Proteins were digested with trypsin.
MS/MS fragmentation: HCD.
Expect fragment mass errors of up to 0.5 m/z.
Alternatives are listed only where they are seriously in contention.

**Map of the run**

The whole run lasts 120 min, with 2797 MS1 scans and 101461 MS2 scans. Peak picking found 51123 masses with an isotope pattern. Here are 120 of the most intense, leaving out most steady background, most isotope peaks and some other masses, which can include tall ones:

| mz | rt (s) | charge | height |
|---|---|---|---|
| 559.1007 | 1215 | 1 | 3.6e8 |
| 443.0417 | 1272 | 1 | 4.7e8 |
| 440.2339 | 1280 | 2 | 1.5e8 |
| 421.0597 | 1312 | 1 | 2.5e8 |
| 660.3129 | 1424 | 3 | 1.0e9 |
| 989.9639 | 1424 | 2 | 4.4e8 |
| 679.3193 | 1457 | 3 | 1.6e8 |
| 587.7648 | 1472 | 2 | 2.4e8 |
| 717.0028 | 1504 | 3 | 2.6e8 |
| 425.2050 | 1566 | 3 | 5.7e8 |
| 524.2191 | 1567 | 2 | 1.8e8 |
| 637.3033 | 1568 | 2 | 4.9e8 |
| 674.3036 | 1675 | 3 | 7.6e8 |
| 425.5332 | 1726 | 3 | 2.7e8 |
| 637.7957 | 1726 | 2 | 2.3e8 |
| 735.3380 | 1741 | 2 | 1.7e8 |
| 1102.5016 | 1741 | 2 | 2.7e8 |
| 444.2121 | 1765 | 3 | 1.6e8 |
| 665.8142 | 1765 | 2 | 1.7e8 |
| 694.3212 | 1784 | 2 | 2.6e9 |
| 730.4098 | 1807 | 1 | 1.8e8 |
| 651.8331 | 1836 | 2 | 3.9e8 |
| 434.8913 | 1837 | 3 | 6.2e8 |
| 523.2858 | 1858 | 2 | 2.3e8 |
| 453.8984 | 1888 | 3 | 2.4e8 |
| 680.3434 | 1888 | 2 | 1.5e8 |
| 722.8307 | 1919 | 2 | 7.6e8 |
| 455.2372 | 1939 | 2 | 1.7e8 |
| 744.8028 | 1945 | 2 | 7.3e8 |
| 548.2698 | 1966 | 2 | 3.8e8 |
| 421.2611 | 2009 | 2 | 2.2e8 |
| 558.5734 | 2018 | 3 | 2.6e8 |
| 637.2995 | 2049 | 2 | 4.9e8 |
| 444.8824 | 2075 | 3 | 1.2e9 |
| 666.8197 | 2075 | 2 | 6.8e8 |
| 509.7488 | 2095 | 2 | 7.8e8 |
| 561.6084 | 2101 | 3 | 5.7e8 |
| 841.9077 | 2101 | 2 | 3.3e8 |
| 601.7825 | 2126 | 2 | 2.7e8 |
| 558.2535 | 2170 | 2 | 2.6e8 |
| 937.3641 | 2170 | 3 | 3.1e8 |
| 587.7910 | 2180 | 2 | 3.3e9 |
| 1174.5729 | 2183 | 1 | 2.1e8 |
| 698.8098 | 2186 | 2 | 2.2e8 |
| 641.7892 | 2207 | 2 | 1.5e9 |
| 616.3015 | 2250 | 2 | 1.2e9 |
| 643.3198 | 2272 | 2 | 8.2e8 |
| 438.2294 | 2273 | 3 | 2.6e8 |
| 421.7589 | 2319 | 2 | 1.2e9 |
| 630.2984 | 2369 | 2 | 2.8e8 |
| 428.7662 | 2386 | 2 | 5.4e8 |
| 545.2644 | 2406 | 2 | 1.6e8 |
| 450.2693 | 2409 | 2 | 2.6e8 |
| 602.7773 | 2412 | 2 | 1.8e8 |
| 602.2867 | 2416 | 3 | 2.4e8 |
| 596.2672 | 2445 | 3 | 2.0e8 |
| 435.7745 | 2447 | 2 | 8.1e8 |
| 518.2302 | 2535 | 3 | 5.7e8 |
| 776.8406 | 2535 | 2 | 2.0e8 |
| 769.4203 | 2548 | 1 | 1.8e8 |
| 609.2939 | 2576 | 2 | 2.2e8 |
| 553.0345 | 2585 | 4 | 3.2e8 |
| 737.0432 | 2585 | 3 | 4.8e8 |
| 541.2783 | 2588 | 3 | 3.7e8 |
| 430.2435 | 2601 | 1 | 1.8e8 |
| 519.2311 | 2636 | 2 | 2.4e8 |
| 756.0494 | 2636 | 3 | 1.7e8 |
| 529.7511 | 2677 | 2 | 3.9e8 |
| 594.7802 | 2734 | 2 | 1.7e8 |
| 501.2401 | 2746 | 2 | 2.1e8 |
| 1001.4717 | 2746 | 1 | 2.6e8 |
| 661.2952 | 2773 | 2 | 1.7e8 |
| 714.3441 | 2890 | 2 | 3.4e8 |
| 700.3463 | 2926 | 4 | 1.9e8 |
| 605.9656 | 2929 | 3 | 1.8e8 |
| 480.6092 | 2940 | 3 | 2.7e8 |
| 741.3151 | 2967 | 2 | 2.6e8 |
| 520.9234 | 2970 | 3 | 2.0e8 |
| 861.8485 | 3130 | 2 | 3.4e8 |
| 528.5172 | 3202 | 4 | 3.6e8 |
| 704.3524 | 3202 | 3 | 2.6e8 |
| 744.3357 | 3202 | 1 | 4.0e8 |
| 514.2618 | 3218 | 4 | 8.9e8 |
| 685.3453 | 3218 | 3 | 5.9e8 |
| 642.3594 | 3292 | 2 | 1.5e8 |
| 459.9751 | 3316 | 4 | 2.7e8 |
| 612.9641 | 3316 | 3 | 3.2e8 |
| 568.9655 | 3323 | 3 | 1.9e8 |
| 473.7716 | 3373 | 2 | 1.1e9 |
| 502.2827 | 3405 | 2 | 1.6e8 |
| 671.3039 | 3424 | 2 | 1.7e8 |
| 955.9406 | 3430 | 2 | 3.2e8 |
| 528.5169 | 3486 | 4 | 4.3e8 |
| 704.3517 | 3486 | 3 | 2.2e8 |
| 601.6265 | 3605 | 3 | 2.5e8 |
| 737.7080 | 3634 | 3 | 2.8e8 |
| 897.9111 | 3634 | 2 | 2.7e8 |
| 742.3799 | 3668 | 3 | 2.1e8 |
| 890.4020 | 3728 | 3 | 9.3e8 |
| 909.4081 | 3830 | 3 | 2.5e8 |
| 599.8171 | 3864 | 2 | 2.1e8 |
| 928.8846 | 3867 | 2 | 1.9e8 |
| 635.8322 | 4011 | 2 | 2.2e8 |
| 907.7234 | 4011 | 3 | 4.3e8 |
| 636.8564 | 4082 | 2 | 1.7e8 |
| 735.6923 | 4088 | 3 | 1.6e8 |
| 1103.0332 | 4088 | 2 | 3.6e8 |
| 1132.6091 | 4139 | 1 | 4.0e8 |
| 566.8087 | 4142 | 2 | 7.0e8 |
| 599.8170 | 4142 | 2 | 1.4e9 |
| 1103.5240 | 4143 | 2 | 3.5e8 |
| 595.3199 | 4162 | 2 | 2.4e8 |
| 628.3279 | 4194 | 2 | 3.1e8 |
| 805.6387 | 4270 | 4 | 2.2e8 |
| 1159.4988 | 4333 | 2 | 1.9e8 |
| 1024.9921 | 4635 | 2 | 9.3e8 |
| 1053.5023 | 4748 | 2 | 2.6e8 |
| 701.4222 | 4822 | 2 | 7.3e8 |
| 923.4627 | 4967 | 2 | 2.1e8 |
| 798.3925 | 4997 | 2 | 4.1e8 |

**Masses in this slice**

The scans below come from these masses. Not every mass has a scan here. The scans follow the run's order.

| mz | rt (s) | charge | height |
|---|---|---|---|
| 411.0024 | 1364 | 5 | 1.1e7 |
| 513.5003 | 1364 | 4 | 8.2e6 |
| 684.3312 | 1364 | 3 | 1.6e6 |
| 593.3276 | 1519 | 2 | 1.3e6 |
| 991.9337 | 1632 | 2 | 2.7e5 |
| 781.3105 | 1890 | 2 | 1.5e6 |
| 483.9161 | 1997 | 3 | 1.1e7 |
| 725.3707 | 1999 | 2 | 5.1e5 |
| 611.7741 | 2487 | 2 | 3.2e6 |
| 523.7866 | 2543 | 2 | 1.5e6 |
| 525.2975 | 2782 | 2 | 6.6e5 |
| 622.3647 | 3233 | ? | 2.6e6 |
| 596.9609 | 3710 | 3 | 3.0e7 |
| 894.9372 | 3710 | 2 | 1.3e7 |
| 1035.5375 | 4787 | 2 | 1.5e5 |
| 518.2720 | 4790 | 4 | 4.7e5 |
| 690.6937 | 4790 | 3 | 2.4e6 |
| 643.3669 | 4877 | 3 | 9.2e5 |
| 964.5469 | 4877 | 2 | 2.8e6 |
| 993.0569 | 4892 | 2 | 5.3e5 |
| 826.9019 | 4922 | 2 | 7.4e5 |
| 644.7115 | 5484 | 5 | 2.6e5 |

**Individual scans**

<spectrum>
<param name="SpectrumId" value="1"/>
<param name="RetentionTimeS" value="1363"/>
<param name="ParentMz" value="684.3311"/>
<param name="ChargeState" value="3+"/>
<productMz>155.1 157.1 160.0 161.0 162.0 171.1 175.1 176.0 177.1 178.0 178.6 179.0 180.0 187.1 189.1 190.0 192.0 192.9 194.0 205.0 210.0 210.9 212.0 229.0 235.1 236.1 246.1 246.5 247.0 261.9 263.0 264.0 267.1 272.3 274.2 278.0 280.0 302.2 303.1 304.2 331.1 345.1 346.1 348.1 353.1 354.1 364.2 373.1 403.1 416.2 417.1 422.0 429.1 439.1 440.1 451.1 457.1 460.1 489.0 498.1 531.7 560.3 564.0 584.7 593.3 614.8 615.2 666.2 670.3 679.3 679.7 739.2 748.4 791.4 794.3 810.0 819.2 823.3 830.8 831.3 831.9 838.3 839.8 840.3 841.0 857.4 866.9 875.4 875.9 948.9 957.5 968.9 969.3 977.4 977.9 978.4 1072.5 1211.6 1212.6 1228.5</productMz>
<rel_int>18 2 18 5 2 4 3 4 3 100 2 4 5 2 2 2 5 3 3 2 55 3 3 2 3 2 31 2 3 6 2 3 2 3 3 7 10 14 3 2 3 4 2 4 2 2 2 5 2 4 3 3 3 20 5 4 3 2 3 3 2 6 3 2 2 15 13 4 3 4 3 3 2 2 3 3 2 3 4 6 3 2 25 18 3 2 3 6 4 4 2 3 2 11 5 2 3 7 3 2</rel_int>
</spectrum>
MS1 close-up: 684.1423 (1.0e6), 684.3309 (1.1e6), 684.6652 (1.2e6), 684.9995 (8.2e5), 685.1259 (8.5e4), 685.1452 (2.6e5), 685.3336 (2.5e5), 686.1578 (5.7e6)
Rank 1: PGFAPSHEPHHC(+57.02)TPARPR
Reliability: firm
Annotated peaks: 175.1: y1+, 272.3: y2+, 857.4: y7+, 1228.5: y10+, 614.8: y10++, 839.8: y14++, 155.1: b2+, 302.2: b3+, 373.1: b4+, 823.3: b8+, 274.2: a3+, 977.4: y17++ or y8-NH3+

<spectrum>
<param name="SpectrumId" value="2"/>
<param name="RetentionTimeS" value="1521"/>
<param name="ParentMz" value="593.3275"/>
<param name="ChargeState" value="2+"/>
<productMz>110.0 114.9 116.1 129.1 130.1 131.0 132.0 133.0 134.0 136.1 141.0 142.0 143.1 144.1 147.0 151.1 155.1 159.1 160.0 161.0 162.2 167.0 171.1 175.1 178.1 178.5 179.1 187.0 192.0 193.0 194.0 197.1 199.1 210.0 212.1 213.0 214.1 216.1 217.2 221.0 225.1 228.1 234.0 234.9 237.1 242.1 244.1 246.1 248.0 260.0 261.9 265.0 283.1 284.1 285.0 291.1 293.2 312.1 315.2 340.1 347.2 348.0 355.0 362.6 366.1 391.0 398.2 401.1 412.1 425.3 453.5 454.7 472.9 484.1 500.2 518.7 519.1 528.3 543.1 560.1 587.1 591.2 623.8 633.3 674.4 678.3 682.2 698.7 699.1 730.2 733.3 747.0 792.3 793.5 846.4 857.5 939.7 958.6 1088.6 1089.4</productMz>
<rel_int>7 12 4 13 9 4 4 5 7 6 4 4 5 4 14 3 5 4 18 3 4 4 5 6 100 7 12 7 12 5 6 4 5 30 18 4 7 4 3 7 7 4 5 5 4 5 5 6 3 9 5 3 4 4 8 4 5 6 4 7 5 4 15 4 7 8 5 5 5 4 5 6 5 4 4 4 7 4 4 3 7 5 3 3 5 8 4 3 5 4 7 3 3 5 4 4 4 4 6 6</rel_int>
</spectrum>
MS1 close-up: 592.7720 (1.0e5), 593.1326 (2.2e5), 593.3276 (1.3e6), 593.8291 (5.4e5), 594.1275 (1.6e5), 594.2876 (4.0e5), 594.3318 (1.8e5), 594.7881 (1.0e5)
Rank 1: PNQLSKEELK
Reliability: good
Annotated peaks: 147.0: y1+, 260.0: y2+, 733.3: y6+, 846.4: y7+, 1088.6: y9+, 212.1: b2+, 340.1: b3+, 129.1: y1-H2O+, 500.2: y4-H2O+, 194.0: b2-H2O+, 312.1: a3+

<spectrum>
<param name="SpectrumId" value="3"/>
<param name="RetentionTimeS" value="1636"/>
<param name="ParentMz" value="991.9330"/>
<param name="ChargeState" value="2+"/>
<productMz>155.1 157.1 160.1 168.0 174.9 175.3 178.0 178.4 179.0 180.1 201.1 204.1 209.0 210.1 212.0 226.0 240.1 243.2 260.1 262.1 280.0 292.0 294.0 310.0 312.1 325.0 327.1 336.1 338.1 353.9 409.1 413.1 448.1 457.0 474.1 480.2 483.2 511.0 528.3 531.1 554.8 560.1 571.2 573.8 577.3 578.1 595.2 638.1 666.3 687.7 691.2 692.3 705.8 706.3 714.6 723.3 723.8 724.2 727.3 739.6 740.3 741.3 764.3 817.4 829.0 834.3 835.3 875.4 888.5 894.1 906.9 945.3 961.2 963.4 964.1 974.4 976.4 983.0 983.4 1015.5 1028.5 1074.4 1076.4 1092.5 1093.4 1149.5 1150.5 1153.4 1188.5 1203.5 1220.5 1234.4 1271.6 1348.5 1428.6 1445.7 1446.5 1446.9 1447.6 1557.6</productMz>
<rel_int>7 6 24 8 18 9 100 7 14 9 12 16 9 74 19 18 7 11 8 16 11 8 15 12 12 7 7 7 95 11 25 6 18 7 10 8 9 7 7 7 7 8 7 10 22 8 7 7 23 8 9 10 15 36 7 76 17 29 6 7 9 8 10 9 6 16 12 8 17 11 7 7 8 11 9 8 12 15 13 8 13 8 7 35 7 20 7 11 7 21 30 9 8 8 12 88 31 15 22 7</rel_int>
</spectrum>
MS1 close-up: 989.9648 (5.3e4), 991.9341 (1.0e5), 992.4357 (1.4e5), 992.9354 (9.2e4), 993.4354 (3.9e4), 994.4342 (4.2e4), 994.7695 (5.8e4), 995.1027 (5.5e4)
Rank 1: (-17.03)-QPEAEPQQEEKEEASDR
Reliability: firm
Annotated peaks: 448.1: y4+, 577.3: y5+, 706.3: y6+, 834.3: y7+, 963.4: y8+, 1092.5: y9+, 1220.5: y10+, 1348.5: y11+, 1445.7: y12+, 723.3: y12++, 209.0: b2+, 338.1: b3+, 409.1: b4+, 1149.5: b10+, 157.1: y1-H2O+, 817.4: y7-NH3+, 945.3: y8-H2O+, 1074.4: y9-H2O+, 1203.5: y10-NH3+, 1428.6: y12-NH3+, 1557.6: y13-NH3+, 310.0: a3+, 983.0: precursor-H2O++, 578.1: y5+ 13C, 1093.4: y9+ 13C, 1150.5: b10+ 13C, 1446.5: y12+ 13C

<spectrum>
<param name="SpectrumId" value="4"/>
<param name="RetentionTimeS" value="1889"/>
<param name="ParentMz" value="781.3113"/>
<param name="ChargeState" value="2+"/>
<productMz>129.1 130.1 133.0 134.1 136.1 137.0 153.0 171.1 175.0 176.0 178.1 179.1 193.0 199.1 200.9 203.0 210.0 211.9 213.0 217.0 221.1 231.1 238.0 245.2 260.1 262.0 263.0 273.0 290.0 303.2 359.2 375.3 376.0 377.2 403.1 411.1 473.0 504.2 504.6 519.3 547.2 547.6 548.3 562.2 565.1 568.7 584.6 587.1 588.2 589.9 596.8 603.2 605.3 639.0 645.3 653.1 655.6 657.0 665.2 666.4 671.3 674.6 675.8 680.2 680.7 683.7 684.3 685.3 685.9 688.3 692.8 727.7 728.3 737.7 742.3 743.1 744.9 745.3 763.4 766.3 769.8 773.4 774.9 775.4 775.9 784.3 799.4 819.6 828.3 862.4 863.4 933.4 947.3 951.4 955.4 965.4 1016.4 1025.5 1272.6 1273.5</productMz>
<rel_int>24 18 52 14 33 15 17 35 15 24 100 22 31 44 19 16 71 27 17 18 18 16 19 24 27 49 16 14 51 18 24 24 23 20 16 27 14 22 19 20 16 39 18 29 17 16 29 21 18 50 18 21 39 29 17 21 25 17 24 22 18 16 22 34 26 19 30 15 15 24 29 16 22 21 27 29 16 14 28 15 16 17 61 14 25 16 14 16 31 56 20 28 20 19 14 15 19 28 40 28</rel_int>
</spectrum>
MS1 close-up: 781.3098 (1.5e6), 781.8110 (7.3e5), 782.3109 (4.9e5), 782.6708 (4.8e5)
Rank 1: C(+57.02)ESC(+57.02)YGAETEDIK
Reliability: firm
Annotated peaks: 260.1: y2+, 375.3: y3+, 504.2: y4+, 605.3: y5+, 403.1: y7++, 862.4: y8+, 1025.5: y9+, 1272.6: y11+, 290.0: b2+, 828.3: b7+, 129.1: y1-H2O+, 133.0: a1+, 262.0: a2+, 136.1: Y immonium, 863.4: y8+ 13C, 1273.5: y11+ 13C

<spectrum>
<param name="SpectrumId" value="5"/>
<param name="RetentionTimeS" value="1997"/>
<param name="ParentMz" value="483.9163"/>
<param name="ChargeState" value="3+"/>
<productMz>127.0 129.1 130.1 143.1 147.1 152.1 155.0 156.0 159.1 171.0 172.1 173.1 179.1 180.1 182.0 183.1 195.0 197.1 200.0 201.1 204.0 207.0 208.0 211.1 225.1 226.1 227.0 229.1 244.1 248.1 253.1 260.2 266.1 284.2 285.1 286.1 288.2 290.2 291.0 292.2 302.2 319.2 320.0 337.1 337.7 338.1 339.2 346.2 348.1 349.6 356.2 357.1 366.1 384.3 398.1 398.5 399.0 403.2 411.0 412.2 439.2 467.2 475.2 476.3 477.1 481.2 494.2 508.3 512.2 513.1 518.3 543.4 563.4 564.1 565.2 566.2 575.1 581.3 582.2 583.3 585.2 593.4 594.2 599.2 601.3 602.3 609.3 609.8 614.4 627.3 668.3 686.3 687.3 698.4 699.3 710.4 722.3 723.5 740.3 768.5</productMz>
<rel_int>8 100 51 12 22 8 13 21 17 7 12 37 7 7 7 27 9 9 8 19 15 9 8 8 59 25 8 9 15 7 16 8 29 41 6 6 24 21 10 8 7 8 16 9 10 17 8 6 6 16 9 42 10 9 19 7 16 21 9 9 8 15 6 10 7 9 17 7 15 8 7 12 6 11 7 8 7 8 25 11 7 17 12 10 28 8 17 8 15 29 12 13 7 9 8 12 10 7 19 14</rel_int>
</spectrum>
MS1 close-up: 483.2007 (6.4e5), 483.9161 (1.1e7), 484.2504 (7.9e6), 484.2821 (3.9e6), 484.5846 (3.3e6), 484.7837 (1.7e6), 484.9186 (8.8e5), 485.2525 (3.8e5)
Rank 1: HSLEDKLDLDHK
Reliability: firm
Annotated peaks: 147.1: y1+, 284.2: y2+, 512.2: y4+, 627.3: y5+, 740.3: y6+, 225.1: b2+, 338.1: b3+, 467.2: b4+, 582.2: b5+, 710.4: b6+, 129.1: y1-H2O+, 609.3: y5-H2O+, 197.1: a2+, 439.2: a4+, 583.3: b5+ 13C

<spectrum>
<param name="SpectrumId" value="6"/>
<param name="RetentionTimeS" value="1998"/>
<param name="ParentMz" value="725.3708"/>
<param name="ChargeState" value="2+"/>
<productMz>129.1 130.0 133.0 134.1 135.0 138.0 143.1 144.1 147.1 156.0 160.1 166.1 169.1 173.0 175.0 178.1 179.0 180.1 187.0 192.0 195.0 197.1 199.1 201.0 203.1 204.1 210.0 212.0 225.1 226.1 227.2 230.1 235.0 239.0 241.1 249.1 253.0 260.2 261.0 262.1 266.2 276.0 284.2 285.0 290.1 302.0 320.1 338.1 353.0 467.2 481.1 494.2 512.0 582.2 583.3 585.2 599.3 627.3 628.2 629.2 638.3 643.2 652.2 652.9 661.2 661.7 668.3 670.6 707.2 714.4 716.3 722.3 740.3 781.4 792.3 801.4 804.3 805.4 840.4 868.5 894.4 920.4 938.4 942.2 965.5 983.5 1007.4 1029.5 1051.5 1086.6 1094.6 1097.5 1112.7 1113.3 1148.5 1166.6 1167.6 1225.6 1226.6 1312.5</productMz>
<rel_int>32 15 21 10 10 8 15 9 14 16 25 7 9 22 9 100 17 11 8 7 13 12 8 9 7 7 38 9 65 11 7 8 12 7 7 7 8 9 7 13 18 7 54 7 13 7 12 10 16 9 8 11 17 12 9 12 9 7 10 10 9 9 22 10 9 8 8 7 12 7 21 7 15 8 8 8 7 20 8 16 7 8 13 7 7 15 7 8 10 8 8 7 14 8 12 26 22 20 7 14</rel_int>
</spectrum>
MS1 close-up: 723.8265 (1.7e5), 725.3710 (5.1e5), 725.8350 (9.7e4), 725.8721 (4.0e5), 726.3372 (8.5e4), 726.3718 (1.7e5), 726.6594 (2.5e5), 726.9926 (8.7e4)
Same neutral mass as scan 5, in a different charge state and at about the same time. The peaks in common include that scan's b2+, b3+, b4+, b5+, y1+, y2+, y5+ and y6+.
Rank 1: HSLEDKLDLDHK
Reliability: firm
Annotated peaks: 147.1: y1+, 284.2: y2+, 627.3: y5+, 740.3: y6+, 868.5: y7+, 983.5: y8+, 1112.7: y9+, 1225.6: y10+, 225.1: b2+, 338.1: b3+, 467.2: b4+, 582.2: b5+, 938.4: b8+, 1051.5: b9+, 1166.6: b10+, 129.1: y1-H2O+, 266.2: y2-H2O+, 722.3: y6-H2O+, 965.5: y8-H2O+, 1094.6: y9-H2O+, 320.1: b3-H2O+, 805.4: b7-H2O+, 920.4: b8-H2O+, 1148.5: b10-H2O+, 197.1: a2+, 716.3: precursor-H2O++, 1167.6: b10+ 13C, 1226.6: y10+ 13C

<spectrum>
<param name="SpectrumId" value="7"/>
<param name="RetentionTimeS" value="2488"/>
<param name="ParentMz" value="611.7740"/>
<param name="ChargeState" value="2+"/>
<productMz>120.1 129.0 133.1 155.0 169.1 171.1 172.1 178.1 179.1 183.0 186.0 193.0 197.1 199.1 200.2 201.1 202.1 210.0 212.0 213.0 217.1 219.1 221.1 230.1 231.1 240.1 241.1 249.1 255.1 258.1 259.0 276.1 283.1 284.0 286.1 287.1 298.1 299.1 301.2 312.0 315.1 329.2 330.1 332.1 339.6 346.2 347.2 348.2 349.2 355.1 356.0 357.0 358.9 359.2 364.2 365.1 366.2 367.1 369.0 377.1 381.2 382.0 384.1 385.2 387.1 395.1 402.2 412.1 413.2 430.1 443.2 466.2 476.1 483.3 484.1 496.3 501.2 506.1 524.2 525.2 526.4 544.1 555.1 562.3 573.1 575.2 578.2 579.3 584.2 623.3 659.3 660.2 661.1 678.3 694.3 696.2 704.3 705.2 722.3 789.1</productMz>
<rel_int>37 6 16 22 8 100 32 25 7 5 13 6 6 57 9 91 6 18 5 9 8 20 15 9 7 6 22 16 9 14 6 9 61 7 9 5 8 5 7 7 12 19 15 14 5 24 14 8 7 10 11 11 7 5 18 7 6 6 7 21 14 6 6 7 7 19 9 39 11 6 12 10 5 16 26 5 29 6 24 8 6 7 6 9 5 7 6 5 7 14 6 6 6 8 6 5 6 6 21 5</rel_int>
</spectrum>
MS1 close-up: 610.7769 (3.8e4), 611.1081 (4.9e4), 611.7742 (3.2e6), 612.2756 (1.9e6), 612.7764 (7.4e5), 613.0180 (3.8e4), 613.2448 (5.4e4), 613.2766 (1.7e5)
Rank 1: VVFTDC(+57.02)PGQEA
Reliability: firm
Annotated peaks: 219.1: y2+, 501.2: y5+, 199.1: b2+, 346.2: b3+, 562.3: b5+, 722.3: b6+, 201.1: y2-H2O+, 483.3: y5-H2O+, 704.3: b6-H2O+, 171.1: a2+, 329.2: y3-H2O+ or b3-NH3+, 120.1: F immonium

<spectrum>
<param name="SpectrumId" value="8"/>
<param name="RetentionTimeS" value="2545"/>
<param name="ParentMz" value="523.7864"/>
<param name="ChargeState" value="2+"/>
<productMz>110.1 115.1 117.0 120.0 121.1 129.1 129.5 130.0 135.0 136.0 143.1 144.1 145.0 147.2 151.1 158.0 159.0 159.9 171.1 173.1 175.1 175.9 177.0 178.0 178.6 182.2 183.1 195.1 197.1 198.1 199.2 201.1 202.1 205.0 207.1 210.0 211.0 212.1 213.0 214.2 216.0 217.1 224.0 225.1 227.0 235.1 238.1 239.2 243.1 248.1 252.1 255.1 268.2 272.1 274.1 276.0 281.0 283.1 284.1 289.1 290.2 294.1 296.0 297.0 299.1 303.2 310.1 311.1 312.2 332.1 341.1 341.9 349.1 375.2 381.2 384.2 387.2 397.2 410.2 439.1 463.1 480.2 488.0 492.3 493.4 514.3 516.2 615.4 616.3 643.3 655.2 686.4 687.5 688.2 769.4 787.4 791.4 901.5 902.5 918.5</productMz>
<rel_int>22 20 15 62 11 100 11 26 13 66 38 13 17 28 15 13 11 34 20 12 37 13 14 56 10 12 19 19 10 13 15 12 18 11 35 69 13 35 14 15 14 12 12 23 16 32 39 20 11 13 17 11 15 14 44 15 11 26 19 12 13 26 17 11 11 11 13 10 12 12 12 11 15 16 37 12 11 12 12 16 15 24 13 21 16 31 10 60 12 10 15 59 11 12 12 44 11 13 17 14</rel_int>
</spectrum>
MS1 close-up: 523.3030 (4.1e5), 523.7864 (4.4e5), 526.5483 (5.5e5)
Rank 1: KQFYVSFK
Reliability: good
Annotated peaks: 147.2: y1+, 294.1: y2+, 381.2: y3+, 480.2: y4+, 643.3: y5+, 918.5: y7+, 129.1: y1-H2O+, 387.2: b3-NH3+, 120.0: F immonium, 136.0: Y immonium

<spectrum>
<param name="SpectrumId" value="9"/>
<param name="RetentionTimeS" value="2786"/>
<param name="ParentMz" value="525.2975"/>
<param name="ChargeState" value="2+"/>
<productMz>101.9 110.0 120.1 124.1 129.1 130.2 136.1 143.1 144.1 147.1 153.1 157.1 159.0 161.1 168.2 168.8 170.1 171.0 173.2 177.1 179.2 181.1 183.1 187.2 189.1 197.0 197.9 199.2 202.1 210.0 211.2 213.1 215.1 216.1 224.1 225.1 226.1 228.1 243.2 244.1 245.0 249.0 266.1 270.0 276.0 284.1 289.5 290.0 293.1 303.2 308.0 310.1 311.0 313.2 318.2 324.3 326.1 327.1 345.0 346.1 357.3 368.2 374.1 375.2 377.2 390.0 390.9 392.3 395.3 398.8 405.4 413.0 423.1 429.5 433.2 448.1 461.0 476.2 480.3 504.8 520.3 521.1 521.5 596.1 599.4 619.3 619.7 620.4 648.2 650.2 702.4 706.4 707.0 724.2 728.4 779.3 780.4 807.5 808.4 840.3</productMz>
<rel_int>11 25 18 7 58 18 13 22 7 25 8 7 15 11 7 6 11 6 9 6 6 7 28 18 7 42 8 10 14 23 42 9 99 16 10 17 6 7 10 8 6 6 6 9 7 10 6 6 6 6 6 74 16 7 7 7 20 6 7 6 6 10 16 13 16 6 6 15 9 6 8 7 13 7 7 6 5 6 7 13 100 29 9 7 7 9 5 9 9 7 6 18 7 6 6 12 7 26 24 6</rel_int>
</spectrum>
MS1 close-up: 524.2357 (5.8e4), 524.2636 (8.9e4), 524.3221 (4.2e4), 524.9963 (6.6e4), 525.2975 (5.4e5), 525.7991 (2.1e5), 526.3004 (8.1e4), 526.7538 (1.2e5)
Rank 1: EITSVPLYK
Reliability: firm
Annotated peaks: 147.1: y1+, 310.1: y2+, 423.1: y3+, 520.3: y4+, 619.3: y5+, 706.4: y6+, 807.5: y7+, 243.2: b2+, 129.1: y1-H2O+, 293.1: y2-NH3+, 225.1: b2-H2O+, 326.1: b3-H2O+, 101.9: a1+, 215.1: a2+, 599.4: a6+, 136.1: Y immonium

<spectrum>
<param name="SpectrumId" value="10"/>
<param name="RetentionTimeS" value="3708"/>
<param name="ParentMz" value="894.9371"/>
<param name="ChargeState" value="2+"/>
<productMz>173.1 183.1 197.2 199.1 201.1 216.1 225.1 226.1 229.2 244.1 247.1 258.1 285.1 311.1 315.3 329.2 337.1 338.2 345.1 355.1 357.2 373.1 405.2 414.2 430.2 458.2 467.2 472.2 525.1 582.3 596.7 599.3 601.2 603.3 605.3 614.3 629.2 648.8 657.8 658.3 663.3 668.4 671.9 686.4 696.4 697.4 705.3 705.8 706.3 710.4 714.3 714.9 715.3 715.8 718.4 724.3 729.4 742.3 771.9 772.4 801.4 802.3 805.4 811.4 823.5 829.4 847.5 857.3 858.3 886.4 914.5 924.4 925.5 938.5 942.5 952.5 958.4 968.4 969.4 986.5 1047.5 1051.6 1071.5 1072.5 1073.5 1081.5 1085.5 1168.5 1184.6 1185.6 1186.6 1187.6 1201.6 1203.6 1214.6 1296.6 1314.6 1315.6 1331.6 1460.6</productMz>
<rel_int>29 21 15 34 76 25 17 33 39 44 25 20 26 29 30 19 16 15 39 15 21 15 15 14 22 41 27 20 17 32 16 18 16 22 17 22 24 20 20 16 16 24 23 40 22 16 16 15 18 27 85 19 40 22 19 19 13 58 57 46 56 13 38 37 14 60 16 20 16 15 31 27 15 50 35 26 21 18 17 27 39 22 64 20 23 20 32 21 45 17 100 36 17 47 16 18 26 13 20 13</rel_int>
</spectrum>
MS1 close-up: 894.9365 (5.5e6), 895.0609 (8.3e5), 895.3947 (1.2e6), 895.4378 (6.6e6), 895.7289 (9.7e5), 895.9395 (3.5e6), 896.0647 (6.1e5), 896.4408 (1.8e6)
Rank 1: LSQEFHSLEDKLDLD
Reliability: firm
Annotated peaks: 247.1: y2+, 603.3: y5+, 718.4: y6+, 847.5: y7+, 1047.5: y9+, 1184.6: y10+, 1331.6: y11+, 1460.6: y12+, 201.1: b2+, 329.2: b3+, 458.2: b4+, 605.3: b5+, 742.3: b6+, 829.4: b7+, 942.5: b8+, 1071.5: b9+, 1186.6: b10+, 1314.6: b11+, 771.9: b13++, 183.1: b2-H2O+, 311.1: b3-H2O+, 724.3: b6-H2O+, 811.4: b7-H2O+, 924.4: b8-H2O+, 1168.5: b10-H2O+, 1296.6: b11-H2O+, 173.1: a2+, 430.2: a4+, 714.3: a6+ or b12++, 1072.5: b9+ 13C, 1185.6: y10+ 13C, 1187.6: b10+ 13C, 1315.6: b11+ 13C

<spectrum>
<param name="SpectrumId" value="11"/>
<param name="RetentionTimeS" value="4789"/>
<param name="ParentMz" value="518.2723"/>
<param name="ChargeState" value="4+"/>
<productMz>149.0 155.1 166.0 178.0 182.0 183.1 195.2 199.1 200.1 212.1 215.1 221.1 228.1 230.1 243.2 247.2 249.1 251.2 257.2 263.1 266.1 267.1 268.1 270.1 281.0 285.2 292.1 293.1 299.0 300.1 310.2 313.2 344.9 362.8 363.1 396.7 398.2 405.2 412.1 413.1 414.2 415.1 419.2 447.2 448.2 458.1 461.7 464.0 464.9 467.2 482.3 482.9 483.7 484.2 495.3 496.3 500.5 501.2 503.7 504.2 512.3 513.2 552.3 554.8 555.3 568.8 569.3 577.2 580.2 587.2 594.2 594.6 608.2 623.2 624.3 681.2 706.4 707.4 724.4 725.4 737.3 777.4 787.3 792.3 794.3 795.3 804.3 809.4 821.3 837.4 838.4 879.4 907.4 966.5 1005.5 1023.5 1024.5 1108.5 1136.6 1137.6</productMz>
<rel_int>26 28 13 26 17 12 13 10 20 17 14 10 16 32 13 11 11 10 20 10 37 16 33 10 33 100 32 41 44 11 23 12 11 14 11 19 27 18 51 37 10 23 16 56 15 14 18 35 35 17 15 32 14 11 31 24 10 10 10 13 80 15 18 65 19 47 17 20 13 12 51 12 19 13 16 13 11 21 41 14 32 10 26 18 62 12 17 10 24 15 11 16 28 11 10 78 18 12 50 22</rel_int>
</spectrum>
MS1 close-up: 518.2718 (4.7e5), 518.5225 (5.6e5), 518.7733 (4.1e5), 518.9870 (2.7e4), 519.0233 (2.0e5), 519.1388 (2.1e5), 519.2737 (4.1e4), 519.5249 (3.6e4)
Rank 1: TKLEDHLEGIINIFHQY
Reliability: firm
Annotated peaks: 182.0: y1+, 310.2: y2+, 447.2: y3+, 594.2: y4+, 707.4: y5+, 821.3: y6+, 495.3: y12+++, 230.1: b2+, 587.2: b5+, 724.4: b6+, 362.8: b6++, 837.4: b7+, 966.5: b8+, 484.2: b8++, 1023.5: b9+, 512.3: b9++, 1136.6: b10+, 568.8: b10++, 292.1: y2-H2O+, 293.1: y2-NH3+, 804.3: y6-NH3+, 706.4: b6-H2O+, 1005.5: b9-H2O+, 809.4: a7+, 448.2: y3+ 13C, 725.4: b6+ 13C, 1024.5: b9+ 13C, 1137.6: b10+ 13C

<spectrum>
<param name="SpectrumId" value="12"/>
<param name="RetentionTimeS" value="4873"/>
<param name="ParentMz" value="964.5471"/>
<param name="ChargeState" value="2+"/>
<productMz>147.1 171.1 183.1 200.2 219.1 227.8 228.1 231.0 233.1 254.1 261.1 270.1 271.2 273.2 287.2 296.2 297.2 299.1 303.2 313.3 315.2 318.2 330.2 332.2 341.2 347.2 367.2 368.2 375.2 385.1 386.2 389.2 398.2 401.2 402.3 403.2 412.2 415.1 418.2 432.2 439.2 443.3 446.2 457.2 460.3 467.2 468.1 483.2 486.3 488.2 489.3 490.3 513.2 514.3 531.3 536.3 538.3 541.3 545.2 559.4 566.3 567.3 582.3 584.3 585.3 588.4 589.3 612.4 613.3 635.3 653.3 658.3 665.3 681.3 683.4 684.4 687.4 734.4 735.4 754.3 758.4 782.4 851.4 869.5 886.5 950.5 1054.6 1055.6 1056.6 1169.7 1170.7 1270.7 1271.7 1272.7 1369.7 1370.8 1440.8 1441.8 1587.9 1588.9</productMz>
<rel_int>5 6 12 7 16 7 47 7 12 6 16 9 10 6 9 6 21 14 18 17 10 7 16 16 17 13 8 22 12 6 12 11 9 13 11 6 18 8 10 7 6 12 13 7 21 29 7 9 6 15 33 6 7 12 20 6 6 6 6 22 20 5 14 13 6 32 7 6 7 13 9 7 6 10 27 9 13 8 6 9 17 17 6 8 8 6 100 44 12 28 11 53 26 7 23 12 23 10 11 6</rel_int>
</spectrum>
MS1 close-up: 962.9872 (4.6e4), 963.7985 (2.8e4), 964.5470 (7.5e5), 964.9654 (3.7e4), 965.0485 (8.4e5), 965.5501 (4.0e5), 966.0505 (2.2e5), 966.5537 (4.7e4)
Rank 1: AGVLFAVTDPAQAVVSVGVK
Reliability: firm
Annotated peaks: 147.1: y1+, 303.2: y3+, 402.3: y4+, 489.3: y5+, 588.4: y6+, 687.4: y7+, 758.4: y8+, 886.5: y9+, 1054.6: y11+, 1169.7: y12+, 1270.7: y13+, 1369.7: y14+, 1440.8: y15+, 1587.9: y16+, 228.1: b3+, 341.2: b4+, 488.2: b5+, 559.4: b6+, 658.3: b7+, 869.5: y9-NH3+, 541.3: b6-H2O+, 200.2: a3+, 313.3: a4+, 460.3: a5+, 531.3: a6+, 490.3: y5+ 13C, 589.3: y6+ 13C, 1055.6: y11+ 13C, 1271.7: y13+ 13C, 1370.8: y14+ 13C, 1441.8: y15+ 13C, 1588.9: y16+ 13C

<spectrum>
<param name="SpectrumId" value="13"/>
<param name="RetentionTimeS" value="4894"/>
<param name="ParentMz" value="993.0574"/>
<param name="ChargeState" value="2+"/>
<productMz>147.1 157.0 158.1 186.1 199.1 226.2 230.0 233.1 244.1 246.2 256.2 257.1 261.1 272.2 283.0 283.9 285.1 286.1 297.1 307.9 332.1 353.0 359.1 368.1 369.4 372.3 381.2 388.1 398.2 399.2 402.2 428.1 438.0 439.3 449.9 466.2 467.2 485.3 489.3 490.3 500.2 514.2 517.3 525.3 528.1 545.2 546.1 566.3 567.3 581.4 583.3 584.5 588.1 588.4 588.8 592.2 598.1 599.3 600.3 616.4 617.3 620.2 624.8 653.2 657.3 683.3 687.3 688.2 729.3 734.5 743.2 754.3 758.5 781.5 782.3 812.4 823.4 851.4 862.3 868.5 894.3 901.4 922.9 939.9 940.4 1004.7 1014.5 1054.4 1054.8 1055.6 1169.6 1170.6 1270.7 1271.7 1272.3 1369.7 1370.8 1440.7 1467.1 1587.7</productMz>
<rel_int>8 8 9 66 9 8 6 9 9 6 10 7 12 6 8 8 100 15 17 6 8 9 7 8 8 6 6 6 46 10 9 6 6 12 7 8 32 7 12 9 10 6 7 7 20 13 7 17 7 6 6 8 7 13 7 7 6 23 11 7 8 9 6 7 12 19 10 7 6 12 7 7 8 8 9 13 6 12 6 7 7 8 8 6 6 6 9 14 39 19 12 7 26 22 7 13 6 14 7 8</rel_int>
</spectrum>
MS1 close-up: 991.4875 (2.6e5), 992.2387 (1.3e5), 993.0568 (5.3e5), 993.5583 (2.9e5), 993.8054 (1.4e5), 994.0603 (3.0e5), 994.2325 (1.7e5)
Relative to scan 12, the neutral mass is about 57.02 Da heavier. The peaks in common include scan 12's y7+, y8+, y11+, y12+, y13+, y14+, y15+ and y16+. Shifted by that mass: that scan's b3+ to 285.1, b4+ to 398.2, b5+ to 545.2, b6+ to 616.4.
Rank 1: (+57.02)-AGVLFAVTDPAQAVVSVGVK
Reliability: fair
Annotated peaks: 147.1: y1+, 246.2: y2+, 402.2: y4+, 489.3: y5+, 588.4: y6+, 687.3: y7+, 758.5: y8+, 1054.8: y11+, 1169.6: y12+, 1270.7: y13+, 1369.7: y14+, 1440.7: y15+, 1587.7: y16+, 186.1: b2+, 285.1: b3+, 398.2: b4+, 545.2: b5+, 616.4: b6+, 868.5: y9-H2O+, 940.4: y10-NH3+, 381.2: b4-NH3+, 599.3: b6-NH3+, 158.1: a2+, 517.3: a5+, 399.2: b4+ 13C, 600.3: b6-NH3+ 13C, 1055.6: y11+ 13C, 1170.6: y12+ 13C, 1271.7: y13+ 13C, 1370.8: y14+ 13C

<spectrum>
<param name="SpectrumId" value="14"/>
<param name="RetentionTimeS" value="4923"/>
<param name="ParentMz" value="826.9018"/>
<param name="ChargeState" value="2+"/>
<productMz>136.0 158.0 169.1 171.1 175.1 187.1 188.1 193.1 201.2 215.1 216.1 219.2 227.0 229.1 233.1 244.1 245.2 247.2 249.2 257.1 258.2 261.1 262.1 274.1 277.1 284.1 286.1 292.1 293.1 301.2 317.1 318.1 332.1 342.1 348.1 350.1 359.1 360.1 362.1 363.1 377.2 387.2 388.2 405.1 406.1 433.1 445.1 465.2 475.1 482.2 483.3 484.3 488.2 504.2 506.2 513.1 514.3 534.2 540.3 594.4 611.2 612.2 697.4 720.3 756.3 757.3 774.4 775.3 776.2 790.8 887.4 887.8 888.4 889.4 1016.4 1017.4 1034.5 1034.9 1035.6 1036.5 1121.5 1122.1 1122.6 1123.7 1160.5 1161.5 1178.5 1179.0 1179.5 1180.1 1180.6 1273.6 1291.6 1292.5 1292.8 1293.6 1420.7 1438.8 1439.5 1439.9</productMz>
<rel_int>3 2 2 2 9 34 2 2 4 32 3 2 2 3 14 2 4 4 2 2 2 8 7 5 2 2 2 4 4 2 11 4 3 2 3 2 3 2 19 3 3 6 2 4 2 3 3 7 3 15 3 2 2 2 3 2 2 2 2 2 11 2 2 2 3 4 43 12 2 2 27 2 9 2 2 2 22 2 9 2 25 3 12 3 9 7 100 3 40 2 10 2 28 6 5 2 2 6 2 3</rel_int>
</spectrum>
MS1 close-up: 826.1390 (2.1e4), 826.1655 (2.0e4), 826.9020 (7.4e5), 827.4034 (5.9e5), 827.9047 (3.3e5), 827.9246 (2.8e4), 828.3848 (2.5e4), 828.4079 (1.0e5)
Rank 1: none found

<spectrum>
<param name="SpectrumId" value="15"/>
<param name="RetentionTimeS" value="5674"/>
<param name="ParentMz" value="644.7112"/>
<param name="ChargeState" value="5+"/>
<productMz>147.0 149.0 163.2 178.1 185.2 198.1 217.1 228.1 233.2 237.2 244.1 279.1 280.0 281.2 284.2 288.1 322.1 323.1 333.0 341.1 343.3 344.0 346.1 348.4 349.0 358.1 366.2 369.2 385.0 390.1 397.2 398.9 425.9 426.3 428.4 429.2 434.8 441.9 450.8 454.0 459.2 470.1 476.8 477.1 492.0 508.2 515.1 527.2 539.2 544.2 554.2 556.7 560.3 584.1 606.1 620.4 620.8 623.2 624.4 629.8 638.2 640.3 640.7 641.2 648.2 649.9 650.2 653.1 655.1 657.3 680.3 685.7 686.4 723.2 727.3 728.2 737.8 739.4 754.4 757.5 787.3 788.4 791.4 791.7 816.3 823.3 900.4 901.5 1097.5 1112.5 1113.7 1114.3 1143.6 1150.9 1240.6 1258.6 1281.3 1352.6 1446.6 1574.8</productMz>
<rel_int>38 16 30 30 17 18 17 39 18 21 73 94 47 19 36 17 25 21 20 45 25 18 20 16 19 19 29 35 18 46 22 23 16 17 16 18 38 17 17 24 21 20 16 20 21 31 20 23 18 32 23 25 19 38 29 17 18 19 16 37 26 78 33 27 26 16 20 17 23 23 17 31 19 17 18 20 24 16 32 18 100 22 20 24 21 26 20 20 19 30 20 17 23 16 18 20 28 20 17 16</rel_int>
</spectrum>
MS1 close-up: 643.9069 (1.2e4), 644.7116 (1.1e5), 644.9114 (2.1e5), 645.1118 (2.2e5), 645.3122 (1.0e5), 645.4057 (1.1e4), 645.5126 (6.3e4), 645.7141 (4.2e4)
Rank 1: KDPEGLFLQDNIVAEFSVDENGHM(+57.02)SATAK
Reliability: speculative
Competing matches: KDPEGLFLQDNIVAEFSVDENGH(+57.02)MSATAK - speculative; KDPEGLFLQDNIVAEFSVD(+57.02)ENGHMSATAK - speculative; KDPEGLFLQDNIVAEFSVDE(+57.02)NGHMSATAK - speculative
The doubt is over which residue is modified.
Annotated peaks under the best match: 147.0: y1+, 390.1: y4+, 477.1: y5+, 655.1: y18+++, 244.1: b2+, 341.1: b3+, 470.1: b4+, 527.2: b5+, 640.3: b6+, 787.3: b7+, 900.4: b8+, 450.8: b8++, 1143.6: b10+, 629.8: b11++, 685.7: b12++, 459.2: y5-H2O+, 623.2: b6-NH3+, 1352.6: b12-H2O+, 788.4: b7+ 13C

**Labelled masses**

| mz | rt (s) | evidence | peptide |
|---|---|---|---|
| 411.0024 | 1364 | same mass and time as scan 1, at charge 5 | PGFAPSHEPHHC(+57.02)TPARPR |
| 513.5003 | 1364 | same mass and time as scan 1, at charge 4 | PGFAPSHEPHHC(+57.02)TPARPR |
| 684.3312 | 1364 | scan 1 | PGFAPSHEPHHC(+57.02)TPARPR |
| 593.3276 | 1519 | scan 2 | PNQLSKEELK |
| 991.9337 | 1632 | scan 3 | (-17.03)-QPEAEPQQEEKEEASDR |
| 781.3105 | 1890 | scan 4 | C(+57.02)ESC(+57.02)YGAETEDIK |
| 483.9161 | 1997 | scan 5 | HSLEDKLDLDHK |
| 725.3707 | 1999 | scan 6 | HSLEDKLDLDHK |
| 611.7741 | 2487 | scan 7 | VVFTDC(+57.02)PGQEA |
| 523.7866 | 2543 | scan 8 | KQFYVSFK |
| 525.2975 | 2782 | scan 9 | EITSVPLYK |
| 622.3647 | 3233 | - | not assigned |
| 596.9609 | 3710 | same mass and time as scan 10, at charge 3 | LSQEFHSLEDKLDLD |
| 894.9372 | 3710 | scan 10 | LSQEFHSLEDKLDLD |
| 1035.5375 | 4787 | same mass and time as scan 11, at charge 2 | TKLEDHLEGIINIFHQY |
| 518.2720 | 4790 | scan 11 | TKLEDHLEGIINIFHQY |
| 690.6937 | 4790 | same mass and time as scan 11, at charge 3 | TKLEDHLEGIINIFHQY |
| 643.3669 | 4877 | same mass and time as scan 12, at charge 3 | AGVLFAVTDPAQAVVSVGVK |
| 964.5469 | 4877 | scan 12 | AGVLFAVTDPAQAVVSVGVK |
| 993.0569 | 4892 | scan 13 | (+57.02)-AGVLFAVTDPAQAVVSVGVK (uncertain) |
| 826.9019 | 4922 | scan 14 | not assigned |
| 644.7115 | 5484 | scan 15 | KDPEGLFLQDNIVAEFSVDENGHM(+57.02)SATAK (only a guess) |